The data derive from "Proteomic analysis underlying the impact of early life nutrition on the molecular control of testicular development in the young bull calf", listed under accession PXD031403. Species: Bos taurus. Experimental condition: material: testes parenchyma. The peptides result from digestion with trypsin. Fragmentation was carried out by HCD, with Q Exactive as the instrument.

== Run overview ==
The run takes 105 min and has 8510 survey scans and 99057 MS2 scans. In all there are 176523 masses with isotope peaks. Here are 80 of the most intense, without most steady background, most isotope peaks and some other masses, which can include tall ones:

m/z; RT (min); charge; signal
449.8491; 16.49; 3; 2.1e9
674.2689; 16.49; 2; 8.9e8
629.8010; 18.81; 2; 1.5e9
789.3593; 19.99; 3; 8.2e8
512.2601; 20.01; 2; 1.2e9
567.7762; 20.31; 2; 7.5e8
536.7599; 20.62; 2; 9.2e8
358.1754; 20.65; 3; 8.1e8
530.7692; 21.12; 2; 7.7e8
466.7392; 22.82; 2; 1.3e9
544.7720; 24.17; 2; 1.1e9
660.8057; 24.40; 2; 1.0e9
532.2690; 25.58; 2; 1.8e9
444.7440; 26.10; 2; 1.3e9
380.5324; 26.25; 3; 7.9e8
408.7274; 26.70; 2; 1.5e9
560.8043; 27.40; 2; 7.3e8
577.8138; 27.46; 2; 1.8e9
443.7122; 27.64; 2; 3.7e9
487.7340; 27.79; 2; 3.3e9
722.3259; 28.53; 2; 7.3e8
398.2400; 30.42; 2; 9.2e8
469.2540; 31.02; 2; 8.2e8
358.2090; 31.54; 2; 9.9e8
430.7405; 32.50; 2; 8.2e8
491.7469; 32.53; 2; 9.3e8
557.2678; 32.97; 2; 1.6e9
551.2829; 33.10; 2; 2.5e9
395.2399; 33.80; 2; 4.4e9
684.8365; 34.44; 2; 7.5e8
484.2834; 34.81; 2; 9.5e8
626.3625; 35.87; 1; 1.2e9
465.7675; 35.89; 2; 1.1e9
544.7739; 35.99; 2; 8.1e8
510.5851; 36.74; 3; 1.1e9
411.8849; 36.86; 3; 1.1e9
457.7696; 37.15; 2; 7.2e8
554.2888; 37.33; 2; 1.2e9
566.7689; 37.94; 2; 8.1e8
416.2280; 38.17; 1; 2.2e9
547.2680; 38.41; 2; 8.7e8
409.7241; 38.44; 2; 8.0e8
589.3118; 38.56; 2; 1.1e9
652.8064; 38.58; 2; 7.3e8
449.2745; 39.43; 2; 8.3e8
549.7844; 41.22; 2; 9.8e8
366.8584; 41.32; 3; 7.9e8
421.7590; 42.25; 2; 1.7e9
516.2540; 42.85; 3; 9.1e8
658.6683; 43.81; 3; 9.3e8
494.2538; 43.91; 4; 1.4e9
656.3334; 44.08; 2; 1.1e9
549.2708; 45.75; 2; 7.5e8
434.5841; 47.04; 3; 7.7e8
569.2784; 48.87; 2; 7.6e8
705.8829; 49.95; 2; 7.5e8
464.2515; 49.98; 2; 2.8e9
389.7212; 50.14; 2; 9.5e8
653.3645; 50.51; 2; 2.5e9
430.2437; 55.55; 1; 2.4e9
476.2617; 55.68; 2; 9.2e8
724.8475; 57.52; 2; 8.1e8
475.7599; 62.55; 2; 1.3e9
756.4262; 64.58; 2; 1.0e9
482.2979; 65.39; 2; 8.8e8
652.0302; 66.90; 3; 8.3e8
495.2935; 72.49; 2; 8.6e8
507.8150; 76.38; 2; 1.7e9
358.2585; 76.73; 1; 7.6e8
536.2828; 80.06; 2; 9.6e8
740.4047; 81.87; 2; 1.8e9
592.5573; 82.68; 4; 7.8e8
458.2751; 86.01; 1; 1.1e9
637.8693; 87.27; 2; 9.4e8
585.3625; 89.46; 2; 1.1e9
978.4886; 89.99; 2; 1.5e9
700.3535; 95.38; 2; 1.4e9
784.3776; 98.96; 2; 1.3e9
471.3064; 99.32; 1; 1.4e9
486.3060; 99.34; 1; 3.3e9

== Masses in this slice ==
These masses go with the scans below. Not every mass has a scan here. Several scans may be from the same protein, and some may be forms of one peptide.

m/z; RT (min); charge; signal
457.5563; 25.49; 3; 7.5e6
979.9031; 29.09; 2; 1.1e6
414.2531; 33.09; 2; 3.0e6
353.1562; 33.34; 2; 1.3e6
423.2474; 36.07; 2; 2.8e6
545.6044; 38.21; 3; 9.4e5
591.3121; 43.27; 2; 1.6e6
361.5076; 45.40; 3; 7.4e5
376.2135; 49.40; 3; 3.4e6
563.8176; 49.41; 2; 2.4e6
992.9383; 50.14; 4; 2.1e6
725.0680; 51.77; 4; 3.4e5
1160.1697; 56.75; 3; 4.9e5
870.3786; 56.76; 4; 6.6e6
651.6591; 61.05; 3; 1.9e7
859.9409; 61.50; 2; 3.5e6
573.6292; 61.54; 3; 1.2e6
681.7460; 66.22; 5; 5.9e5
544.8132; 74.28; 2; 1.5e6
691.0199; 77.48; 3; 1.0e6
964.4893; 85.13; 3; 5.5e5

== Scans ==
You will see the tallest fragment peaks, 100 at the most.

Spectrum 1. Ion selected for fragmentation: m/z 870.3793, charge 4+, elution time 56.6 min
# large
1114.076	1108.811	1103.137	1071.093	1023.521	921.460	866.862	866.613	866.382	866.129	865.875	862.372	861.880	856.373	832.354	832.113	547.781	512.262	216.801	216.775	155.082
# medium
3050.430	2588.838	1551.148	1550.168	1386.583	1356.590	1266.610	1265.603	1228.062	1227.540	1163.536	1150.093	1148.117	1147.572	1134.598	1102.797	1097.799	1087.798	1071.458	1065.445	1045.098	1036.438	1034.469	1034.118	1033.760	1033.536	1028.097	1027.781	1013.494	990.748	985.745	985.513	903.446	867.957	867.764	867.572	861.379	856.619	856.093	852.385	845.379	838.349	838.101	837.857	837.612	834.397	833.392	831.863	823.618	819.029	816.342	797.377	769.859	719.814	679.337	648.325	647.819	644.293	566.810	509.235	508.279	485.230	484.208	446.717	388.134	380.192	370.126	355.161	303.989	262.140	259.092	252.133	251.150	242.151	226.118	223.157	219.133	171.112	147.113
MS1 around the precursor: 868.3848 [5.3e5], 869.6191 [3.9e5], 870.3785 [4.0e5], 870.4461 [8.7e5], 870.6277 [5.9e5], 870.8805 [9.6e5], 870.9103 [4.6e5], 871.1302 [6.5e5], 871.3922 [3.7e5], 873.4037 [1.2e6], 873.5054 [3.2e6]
Peak identities: 219.13: y2, 485.23: y4, 1023.52: y9, 512.26: y9++, 547.78: y10++, 647.82: y12++, 769.86: y14++, 1227.54: y22++, 1356.59: y24++, 990.75: y26+++, 1550.17: y27++, 1033.76: y27+++, 1108.81: y29+++, 155.08: b2, 252.13: b3, 380.19: b4, 509.24: b5, 865.88: p-H2O++++, 866.13: p-NH3++++, 226.12: int(APG), 355.16: int(PQE), 370.13: int(EEE-H2O), 388.13: int(EEE), 648.33: y12++ isotope, 866.38: p-NH3++++ isotope
Match: GPPQEEEEEEEEEEAAKEDAEAPGLRDHESL
Match confidence: strong
Alternatives: none close

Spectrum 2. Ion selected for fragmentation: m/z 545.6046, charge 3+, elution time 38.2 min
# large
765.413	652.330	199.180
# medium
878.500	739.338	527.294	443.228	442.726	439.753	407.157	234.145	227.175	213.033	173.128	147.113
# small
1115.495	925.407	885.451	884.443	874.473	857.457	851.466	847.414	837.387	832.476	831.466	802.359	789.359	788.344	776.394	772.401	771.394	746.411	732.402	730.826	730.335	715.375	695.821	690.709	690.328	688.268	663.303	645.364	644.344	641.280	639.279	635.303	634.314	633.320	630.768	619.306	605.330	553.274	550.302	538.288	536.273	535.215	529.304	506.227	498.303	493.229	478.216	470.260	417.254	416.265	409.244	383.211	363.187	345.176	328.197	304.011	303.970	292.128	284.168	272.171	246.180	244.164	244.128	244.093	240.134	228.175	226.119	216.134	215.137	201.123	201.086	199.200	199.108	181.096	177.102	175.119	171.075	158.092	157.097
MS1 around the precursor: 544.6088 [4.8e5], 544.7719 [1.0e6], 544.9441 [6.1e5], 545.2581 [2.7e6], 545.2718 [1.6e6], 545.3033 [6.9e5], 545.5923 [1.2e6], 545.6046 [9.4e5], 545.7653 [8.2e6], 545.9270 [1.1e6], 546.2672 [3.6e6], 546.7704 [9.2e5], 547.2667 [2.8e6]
Peak identities: 147.11: y1, 284.17: y2, 498.30: y4, 645.36: y5, 746.41: y6, 874.47: y7, 550.30: y9++, 292.13: b2, 407.16: b3, 535.22: b4, 857.46: y7-NH3, 605.33: y10-H2O++
Match: YQDQPQQTFTIHK picked at isotope +1
Match confidence: strong
Alternatives: none close

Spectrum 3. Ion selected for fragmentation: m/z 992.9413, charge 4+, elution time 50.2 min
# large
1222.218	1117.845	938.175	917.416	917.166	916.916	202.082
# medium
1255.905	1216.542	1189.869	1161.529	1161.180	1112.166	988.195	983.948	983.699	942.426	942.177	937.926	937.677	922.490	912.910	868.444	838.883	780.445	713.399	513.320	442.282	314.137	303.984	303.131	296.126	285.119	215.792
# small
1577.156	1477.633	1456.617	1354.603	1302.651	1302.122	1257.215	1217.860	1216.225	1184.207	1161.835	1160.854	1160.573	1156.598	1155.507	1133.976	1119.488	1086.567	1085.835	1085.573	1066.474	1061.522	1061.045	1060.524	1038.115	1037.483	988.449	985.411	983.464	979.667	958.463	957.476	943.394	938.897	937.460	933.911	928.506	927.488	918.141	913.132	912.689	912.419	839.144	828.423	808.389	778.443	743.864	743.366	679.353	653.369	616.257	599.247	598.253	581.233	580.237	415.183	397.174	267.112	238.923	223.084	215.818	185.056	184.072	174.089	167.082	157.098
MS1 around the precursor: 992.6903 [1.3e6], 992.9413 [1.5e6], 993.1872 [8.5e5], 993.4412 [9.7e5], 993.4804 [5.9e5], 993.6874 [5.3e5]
Peak identities: 442.28: y4, 513.32: y5, 713.40: y7, 828.42: y8, 957.48: y9, 1085.57: y10, 1156.60: y11, 743.37: y14++, 1037.48: y28+++, 1066.47: y29+++, 1117.85: y31+++, 1160.85: y32+++, 1189.87: y33+++, 1222.22: y34+++, 916.92: y34++++, 1255.91: y35+++, 942.18: y35++++, 202.08: b2, 303.13: b3, 616.26: b6, 184.07: b2-H2O, 185.06: b2-NH3, 285.12: b3-H2O, 598.25: b6-H2O, 599.25: b6-NH3, 174.09: a2, 988.20: p-NH3++++, 296.13: int(PSE-H2O), 314.14: int(PSE), 415.18: int(TPSE), 743.86: y14++ isotope, 917.17: y34++++ isotope, 917.42: y34++++ 2nd isotope, 942.43: y35++++ isotope, 988.45: p-NH3++++ isotope, 1161.18: y32+++ isotope
Match: NSTPSEPGSGRGPPQEEEEEEEEEEAAKEDAEAPGLR picked at isotope +2
Match confidence: strong
Alternatives: none close

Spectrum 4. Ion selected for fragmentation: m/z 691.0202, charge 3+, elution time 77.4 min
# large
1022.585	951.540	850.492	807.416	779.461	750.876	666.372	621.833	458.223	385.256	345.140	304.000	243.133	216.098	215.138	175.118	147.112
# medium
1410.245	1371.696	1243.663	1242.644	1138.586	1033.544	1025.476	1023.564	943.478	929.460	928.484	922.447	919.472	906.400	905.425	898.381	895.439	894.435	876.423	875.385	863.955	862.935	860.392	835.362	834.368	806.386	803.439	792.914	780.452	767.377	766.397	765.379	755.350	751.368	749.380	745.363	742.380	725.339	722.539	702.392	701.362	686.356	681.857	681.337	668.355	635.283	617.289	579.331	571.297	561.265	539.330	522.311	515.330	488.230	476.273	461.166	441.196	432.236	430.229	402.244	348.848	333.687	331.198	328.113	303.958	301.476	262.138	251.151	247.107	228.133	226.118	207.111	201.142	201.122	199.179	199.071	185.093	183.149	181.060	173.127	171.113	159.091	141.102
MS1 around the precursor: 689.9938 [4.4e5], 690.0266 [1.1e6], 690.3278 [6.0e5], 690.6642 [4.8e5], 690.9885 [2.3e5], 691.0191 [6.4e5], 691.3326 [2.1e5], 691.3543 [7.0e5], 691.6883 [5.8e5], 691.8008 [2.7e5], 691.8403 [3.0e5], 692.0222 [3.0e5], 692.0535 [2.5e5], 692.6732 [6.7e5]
Peak identities: 175.12: y1, 385.26: y3, 522.31: y4, 579.33: y5, 666.37: y6, 333.69: y6++, 779.46: y7, 850.49: y8, 951.54: y9, 476.27: y9++, 1022.59: y10, 1242.64: y12, 621.83: y12++, 1371.70: y13, 686.36: y13++, 750.88: y14++, 807.42: y15++, 863.96: y16++, 928.48: y17++, 216.10: b2, 345.14: b3, 458.22: b4, 919.47: y17-H2O++, 199.07: b2-NH3, 328.11: b3-NH3, 441.20: b4-NH3, 430.23: a4, 173.13: int(LS-CO), 201.12: int(LS), 215.14: int(EL-CO), 243.13: int(EL)
Match: SQELLEEGYATALSGHPLR
Match confidence: very strong
Alternatives: none close

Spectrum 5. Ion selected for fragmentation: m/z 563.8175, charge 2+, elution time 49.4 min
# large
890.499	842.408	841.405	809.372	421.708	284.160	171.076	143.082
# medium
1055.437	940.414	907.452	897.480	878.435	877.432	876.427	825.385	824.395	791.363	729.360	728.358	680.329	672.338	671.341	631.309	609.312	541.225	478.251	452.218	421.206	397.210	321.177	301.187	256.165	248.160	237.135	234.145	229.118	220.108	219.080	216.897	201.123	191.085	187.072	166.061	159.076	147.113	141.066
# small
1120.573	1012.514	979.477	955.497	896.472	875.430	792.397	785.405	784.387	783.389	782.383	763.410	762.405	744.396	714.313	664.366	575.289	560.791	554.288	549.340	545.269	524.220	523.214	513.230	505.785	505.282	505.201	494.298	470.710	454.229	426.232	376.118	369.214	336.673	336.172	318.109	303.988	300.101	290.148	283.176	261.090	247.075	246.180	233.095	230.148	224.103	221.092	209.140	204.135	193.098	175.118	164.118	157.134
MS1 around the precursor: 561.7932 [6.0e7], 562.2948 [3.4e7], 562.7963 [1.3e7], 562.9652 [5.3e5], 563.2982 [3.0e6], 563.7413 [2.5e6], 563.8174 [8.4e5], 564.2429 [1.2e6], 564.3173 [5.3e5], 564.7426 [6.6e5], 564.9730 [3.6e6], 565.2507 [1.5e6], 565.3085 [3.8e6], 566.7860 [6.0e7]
Peak identities: 147.11: y1, 494.30: y4, 890.50: y8, 237.14: b2, 505.28: y9-H2O++, 209.14: a2, 505.79: y9-H2O++ isotope
Match: VHPALDAYIK
Match confidence: strong
Alternatives: none close
Looks chimeric with: ADMEDLMSSK (2+, m/z 563.74): 187.07: b2, 234.15: y2, 318.11: b3, 321.18: y3, 452.22: y4, 680.33: y6, 809.37: y7, 940.41: y8, 1055.44: y9

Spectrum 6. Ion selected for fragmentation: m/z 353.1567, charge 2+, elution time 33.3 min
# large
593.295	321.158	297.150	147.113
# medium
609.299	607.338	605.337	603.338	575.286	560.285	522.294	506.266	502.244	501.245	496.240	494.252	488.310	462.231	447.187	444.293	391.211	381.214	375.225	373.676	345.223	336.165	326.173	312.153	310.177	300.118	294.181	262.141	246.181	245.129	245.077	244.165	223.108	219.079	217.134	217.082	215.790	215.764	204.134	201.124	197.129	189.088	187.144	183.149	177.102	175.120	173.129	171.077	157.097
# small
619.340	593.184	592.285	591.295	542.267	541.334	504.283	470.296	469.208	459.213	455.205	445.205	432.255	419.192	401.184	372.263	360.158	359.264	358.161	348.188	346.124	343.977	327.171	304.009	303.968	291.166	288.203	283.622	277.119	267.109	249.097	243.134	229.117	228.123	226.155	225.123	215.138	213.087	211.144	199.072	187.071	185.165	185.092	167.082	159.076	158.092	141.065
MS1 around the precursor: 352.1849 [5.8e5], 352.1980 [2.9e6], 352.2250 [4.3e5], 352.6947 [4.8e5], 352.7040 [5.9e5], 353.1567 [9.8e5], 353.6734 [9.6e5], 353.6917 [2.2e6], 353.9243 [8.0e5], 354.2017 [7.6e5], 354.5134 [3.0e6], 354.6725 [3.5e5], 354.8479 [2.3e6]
Peak identities: no ion series assigned
Match: no peptide assigned

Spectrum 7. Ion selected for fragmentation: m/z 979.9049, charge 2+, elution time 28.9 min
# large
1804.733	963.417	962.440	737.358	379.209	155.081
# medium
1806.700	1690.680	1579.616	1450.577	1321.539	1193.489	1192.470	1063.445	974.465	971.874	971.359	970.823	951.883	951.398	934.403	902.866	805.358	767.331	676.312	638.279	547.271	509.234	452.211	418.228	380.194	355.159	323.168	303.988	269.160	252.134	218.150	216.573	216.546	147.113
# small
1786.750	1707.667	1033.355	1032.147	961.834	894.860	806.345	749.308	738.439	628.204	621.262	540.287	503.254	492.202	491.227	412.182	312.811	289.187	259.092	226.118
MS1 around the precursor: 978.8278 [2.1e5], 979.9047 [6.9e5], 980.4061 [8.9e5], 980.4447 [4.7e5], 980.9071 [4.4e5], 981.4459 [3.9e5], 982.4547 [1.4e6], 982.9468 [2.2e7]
Relative to scan 1, the neutral mass is about 1519.69 Da lighter. Shared peaks include that scan's b2, b3, b4 and b5.
Peak identities: 147.11: y1, 218.15: y2, 289.19: y3, 418.23: y4, 547.27: y5, 676.31: y6, 805.36: y7, 934.40: y8, 1063.45: y9, 1192.47: y10, 1321.54: y11, 1450.58: y12, 1579.62: y13, 1707.67: y14, 1804.73: y15, 902.87: y15++, 951.40: y16++, 155.08: b2, 252.13: b3, 380.19: b4, 509.23: b5, 638.28: b6, 767.33: b7, 491.23: b5-H2O, 492.20: b5-NH3, 749.31: b7-H2O, 323.17: int(PPQ), 355.16: int(PQE), 452.21: int(PPQE)
Match: GPPQEEEEEEEEEEAAK
Match confidence: very strong
Alternatives: none close

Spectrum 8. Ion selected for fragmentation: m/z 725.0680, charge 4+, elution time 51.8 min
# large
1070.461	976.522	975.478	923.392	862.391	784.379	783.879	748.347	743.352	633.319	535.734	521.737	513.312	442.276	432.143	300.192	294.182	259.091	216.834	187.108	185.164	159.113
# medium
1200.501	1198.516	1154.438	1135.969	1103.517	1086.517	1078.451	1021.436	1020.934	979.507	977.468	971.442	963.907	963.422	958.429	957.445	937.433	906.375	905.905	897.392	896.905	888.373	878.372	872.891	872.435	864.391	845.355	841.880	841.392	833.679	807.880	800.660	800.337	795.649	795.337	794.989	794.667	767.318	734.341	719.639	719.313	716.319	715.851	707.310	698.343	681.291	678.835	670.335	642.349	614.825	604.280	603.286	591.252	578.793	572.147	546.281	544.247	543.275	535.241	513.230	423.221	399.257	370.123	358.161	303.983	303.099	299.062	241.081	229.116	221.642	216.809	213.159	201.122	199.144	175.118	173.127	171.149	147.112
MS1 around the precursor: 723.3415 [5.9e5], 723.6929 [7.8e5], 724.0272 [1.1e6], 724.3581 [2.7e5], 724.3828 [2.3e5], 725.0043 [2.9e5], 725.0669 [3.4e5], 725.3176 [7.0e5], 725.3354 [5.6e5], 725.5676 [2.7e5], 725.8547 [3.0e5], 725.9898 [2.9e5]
Peak identities: 175.12: y1, 442.28: y4, 221.64: y4++, 513.31: y5, 642.35: y6, 957.45: y9, 543.28: y10++, 578.79: y11++, 678.84: y13++, 743.35: y14++, 807.88: y15++, 767.32: b7, 1154.44: b10, 670.34: y13-NH3++, 734.34: y14-H2O++
Match: GPPQEEEEEEEEEEAAKEDAEAPGLR
Match confidence: strong
Alternatives: none close
Looks chimeric with: ANNLHSGDNFQLNDSEIER (3+, m/z 725.00): 546.28: y4, 633.32: y5, 923.39: b9, 1070.46: b10, 1103.52: y9, 1198.52: b11

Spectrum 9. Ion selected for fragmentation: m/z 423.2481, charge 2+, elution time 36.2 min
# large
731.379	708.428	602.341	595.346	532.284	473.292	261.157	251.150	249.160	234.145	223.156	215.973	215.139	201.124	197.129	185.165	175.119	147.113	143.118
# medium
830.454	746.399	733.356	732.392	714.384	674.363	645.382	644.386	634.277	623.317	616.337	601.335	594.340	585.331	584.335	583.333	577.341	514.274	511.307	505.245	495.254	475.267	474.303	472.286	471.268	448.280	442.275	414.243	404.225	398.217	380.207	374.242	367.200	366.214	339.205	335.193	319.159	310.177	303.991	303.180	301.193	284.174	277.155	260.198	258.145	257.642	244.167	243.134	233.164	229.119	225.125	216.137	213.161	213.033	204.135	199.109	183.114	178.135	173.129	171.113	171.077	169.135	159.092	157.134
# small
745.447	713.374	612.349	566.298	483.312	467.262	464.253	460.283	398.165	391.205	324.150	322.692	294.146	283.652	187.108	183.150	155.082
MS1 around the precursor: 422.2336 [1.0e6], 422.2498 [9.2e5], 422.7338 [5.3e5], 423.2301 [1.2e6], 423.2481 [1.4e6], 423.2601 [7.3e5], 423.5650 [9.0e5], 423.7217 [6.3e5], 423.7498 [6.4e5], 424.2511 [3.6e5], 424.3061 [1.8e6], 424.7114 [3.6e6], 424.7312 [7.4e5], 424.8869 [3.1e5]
Peak identities: 147.11: y1, 234.15: y2, 335.19: y3, 448.28: y4, 595.35: y5, 708.43: y6, 251.15: b2, 398.22: b3, 511.31: b4, 612.35: b5, 216.14: y2-H2O, 577.34: y5-H2O, 380.21: b3-H2O, 594.34: b5-H2O, 223.16: a2, 483.31: a4, 414.24: p-H2O++, 374.24: int(LFL)
Match: HLFLTSK
Match confidence: strong
Alternatives: none close

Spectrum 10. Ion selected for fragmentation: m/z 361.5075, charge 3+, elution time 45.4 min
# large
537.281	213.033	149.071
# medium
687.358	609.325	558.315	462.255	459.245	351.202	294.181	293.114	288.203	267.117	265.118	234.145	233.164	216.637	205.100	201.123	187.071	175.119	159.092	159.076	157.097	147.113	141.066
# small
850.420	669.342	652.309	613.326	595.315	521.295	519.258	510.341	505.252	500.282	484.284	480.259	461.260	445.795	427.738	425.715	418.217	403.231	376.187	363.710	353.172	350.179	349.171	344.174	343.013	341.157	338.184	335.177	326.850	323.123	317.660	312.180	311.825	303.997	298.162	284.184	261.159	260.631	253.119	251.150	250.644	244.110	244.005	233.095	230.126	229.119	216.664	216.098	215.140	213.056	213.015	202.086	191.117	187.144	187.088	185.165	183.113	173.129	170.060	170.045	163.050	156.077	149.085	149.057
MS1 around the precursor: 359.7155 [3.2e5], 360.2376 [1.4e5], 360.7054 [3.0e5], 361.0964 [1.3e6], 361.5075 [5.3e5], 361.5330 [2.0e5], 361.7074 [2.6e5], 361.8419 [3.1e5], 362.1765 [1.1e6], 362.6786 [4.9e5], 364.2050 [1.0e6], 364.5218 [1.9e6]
Peak identities: 175.12: y1, 312.18: y2, 459.25: y3, 230.13: y3++, 558.32: y4, 687.36: y5, 850.42: y6, 425.72: y6++, 233.10: b2, 669.34: y5-H2O, 335.18: y5-H2O++, 205.10: a2
Match: TMYEVFHR
Match confidence: strong
Alternatives: none close

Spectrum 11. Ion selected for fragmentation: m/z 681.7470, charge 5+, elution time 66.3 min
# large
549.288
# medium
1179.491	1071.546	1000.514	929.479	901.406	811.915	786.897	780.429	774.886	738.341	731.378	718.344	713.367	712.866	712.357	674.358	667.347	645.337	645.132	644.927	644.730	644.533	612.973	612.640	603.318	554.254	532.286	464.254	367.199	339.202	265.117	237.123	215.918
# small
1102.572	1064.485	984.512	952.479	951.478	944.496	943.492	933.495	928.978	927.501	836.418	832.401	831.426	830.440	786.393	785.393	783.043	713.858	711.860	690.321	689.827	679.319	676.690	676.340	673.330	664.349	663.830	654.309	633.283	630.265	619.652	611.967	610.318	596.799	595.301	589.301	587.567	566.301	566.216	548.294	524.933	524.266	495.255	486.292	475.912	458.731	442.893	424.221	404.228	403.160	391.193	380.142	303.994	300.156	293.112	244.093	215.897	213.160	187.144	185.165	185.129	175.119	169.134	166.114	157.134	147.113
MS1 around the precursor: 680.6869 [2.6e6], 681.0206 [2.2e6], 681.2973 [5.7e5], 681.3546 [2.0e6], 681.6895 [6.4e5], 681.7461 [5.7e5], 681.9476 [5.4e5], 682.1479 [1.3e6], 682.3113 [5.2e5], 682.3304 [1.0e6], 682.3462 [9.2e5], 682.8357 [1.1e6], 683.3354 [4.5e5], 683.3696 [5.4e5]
Peak identities: 175.12: y1, 166.11: y2++, 589.30: y4, 718.34: y5, 458.73: y7++, 596.80: y9++, 654.31: y10++, 689.83: y11++, 774.89: y13++, 929.48: y24+++, 644.53: y27^5, 811.92: b14++, 928.98: b16++, 619.65: b16+++, 676.34: b18+++, 830.44: b22+++, 644.73: y27^5 isotope, 644.93: y27^5 2nd isotope, 645.13: y27^5 3rd isotope
Match: ADFREPNTEVPRPIPHIGADYIPTEEERR
Match confidence: strong
Alternatives: none close
Looks chimeric with: EYAGYLLYSER (2+, m/z 682.33): 293.11: b2, 391.19: y3, 554.25: y4, 780.43: y6, 943.49: y7, 1000.51: y8, 1071.55: y9

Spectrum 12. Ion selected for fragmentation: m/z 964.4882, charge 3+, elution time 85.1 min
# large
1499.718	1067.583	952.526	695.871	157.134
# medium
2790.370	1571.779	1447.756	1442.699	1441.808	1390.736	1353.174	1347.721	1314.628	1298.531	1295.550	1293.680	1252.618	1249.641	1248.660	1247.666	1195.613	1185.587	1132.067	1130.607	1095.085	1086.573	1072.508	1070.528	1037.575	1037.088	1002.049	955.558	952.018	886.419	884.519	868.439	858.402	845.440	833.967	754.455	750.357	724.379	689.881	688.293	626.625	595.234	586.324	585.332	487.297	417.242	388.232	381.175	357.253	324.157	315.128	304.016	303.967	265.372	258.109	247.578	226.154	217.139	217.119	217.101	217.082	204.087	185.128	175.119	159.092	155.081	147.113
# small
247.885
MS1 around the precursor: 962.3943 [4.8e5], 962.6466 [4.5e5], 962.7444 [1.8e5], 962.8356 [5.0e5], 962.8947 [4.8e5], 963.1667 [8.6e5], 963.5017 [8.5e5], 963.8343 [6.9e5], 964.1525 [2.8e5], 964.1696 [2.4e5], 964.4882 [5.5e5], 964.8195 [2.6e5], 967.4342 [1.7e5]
Peak identities: 175.12: y1, 388.23: y4, 487.30: y5, 754.46: y8, 1067.58: y11, 1293.68: y13, 1390.74: y14, 695.87: y14++, 1447.76: y15, 724.38: y15++, 886.42: b8, 1072.51: b9, 1185.59: b10, 1314.63: b11, 1442.70: b12, 1499.72: b13, 750.36: b13++, 952.53: y10-H2O, 1086.57: y21-H2O++, 155.08: int(GP), 157.13: int(LA-CO), 185.13: int(LA), 217.08: int(ES), 258.11: int(EQ), 315.13: int(EQG), 324.16: int(PPE), 381.18: int(GPPE), 159.09: immonium W
Match: DLARDESVWLEQGPPEPSEPAVVAAAR picked at isotope +2
Match confidence: strong
Alternatives: none close

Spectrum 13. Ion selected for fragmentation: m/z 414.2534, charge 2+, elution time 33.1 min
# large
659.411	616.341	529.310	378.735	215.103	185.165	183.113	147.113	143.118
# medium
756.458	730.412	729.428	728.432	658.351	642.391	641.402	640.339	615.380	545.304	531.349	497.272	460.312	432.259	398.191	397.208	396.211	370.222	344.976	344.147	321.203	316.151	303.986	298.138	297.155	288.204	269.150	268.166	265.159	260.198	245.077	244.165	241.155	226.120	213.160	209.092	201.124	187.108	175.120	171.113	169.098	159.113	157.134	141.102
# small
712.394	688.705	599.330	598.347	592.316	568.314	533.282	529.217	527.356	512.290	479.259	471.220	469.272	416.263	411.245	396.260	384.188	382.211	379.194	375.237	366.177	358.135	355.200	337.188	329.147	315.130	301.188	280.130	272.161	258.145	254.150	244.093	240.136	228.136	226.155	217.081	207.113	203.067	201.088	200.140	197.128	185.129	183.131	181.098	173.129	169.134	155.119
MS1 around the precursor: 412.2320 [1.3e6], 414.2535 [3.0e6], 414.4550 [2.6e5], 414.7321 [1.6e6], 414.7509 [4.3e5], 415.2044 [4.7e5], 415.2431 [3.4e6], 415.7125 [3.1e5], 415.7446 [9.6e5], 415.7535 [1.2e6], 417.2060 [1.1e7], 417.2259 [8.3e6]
Peak identities: 147.11: y1, 260.20: y2, 460.31: y4, 531.35: y5, 659.41: y6, 756.46: y7, 378.74: y7++, 169.10: b2, 297.16: b3, 568.31: b6, 641.40: y6-H2O, 642.39: y6-NH3, 321.20: y6-H2O++, 370.22: y7-NH3++, 280.13: b3-NH3, 141.10: a2, 254.15: int(ASI-H2O), 272.16: int(ASI), 384.19: int(PQAS), 497.27: int(PQASI)
Match: APQASILK
Match confidence: very strong
Alternatives: none close

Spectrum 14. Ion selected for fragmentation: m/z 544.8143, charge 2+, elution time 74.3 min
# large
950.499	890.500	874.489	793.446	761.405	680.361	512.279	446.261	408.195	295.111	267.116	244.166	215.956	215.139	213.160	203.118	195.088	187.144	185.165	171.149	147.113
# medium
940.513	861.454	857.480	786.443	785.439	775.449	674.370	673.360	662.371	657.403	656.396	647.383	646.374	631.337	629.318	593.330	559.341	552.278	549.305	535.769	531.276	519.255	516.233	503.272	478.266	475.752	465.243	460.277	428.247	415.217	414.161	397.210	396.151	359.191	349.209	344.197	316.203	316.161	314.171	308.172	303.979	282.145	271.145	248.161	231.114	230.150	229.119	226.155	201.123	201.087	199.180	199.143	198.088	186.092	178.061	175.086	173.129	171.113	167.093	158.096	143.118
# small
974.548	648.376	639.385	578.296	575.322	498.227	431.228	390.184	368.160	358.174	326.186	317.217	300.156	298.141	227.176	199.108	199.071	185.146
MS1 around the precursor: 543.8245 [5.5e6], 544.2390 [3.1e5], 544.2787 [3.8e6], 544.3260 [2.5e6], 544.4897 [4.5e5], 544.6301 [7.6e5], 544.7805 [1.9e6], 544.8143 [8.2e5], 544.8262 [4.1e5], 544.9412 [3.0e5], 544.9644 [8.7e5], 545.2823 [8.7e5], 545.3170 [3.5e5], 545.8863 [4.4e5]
Peak identities: 147.11: y1, 317.22: y3, 446.26: y4, 559.34: y5, 674.37: y6, 761.41: y7, 874.49: y8, 215.14: b2, 428.25: y4-H2O, 187.14: a2, 282.15: int(EAV-H2O), 300.16: int(EAV), 314.17: int(IEA)
Match: TLISDIEAVK
Match confidence: strong
Alternatives: none close
Looks chimeric with: M[Oxidation]FLSFPTTK (2+, m/z 544.28): 248.16: y2, 295.11: b2, 349.21: y3, 408.20: b3, 593.33: y5, 680.36: y6, 793.45: y7, 940.51: y8

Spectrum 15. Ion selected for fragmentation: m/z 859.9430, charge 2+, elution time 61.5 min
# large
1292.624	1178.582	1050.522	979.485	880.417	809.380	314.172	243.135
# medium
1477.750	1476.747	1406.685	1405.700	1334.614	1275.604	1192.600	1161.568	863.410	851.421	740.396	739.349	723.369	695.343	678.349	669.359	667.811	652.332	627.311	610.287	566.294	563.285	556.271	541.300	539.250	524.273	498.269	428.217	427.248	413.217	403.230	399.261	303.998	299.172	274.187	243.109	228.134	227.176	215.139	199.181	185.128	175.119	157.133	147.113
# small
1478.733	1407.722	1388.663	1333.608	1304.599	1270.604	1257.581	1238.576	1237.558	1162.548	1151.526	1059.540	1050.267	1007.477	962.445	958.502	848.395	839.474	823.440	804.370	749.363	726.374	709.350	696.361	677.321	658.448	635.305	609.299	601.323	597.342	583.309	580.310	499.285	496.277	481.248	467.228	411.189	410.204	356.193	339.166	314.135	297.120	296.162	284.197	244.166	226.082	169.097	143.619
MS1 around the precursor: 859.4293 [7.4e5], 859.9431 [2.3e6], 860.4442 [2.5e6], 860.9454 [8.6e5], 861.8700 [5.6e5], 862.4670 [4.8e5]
Peak identities: 175.12: y1, 274.19: y2, 403.23: y3, 566.29: y4, 695.34: y5, 809.38: y6, 880.42: y7, 979.49: y8, 1050.52: y9, 1178.58: y10, 1292.62: y11, 1405.70: y12, 1476.75: y13, 243.14: b2, 314.17: b3, 541.30: b5, 669.36: b6, 740.40: b7, 677.32: y5-H2O, 1275.60: y11-NH3, 296.16: b3-H2O, 524.27: b5-NH3, 652.33: b6-NH3, 723.37: b7-NH3, 215.14: a2, 851.42: p-NH3++, 157.13: int(AI-CO), 185.13: int(AI), 228.13: int(IN), 243.11: int(NQ), 299.17: int(AIN), 356.19: int(INQ), 413.22: int(NQAV), 428.22: int(EAIN), 1477.75: y13 isotope
Match: IEAINQAVANEYEVR
Match confidence: very strong
Alternatives: none close

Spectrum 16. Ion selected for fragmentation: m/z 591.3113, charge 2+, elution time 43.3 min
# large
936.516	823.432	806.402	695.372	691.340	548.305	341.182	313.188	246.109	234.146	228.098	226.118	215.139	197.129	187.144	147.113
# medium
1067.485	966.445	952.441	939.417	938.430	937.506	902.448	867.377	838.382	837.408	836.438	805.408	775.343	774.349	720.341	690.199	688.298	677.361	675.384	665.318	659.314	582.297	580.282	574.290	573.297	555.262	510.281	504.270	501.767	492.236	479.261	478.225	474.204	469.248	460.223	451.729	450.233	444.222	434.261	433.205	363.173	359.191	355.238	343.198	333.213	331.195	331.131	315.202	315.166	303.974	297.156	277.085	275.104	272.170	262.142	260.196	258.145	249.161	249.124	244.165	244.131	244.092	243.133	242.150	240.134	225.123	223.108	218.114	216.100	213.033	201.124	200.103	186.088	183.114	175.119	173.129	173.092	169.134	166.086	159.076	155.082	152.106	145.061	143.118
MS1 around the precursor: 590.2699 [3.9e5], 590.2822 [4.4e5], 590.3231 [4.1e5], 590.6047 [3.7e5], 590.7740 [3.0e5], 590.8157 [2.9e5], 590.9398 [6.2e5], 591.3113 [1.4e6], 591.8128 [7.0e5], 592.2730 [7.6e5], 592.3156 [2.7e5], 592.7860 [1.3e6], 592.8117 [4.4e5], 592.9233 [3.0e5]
Peak identities: 147.11: y1, 234.15: y2, 333.21: y3, 434.26: y4, 548.31: y5, 695.37: y6, 823.43: y7, 936.52: y8, 145.06: b2, 246.11: b3, 359.19: b4, 315.20: y3-H2O, 677.36: y6-H2O, 806.40: y7-NH3, 510.28: y9-H2O++, 228.10: b3-H2O, 341.18: b4-H2O, 218.11: a3, 297.16: int(NTV-H2O), 315.17: int(NTV), 343.20: int(TLQ)
Match: SGTLQFNTVSK
Match confidence: very strong
Alternatives: none close
Looks chimeric with: LTVM[Oxidation]TDLEDK (2+, m/z 590.79): 215.14: b2, 262.14: y2, 504.27: y4, 720.34: y6, 867.38: y7, 966.45: y8

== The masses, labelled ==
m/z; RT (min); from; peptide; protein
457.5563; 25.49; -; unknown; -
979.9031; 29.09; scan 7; GPPQEEEEEEEEEEAAK; HDGF
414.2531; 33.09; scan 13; APQASILK; RNF214
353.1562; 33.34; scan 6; unknown; -
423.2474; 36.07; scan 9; HLFLTSK; -
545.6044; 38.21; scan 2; YQDQPQQTFTIHK picked at isotope +1; STAB1
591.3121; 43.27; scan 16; SGTLQFNTVSK; JAM2
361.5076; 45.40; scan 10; TMYEVFHR; ACSL6
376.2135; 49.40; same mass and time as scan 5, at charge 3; VHPALDAYIK; TEX264
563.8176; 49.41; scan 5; VHPALDAYIK; TEX264
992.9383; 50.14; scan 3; NSTPSEPGSGRGPPQEEEEEEEEEEAAKEDAEAPGLR picked at isotope +2; HDGF
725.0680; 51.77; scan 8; GPPQEEEEEEEEEEAAKEDAEAPGLR; HDGF
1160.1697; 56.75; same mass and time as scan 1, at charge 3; GPPQEEEEEEEEEEAAKEDAEAPGLRDHESL; HDGF
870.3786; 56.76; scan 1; GPPQEEEEEEEEEEAAKEDAEAPGLRDHESL; HDGF
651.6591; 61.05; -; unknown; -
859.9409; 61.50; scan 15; IEAINQAVANEYEVR; FAM98A
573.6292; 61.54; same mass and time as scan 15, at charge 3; IEAINQAVANEYEVR; FAM98A
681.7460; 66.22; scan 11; ADFREPNTEVPRPIPHIGADYIPTEEERR; a variant or close relative of Ociad1
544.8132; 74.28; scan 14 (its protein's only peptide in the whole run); TLISDIEAVK; TSPAN14 (rests on one peptide)
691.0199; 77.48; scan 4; SQELLEEGYATALSGHPLR; STAB1
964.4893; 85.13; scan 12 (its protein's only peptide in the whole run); DLARDESVWLEQGPPEPSEPAVVAAAR picked at isotope +2; MPG (rests on one peptide)

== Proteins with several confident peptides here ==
- Scans 1, 3, 7 and 8: 4 peptides of Hepatoma-derived growth factor (HDGF, Q9XSK7). These scans cover residues 198-239 of its 239 residues.
- Scans 2 and 4: 2 peptides of Stabilin 1 (STAB1, A0AAA9S6P2). These scans cover residues 502-514 and 1692-1710 of its 2608 residues.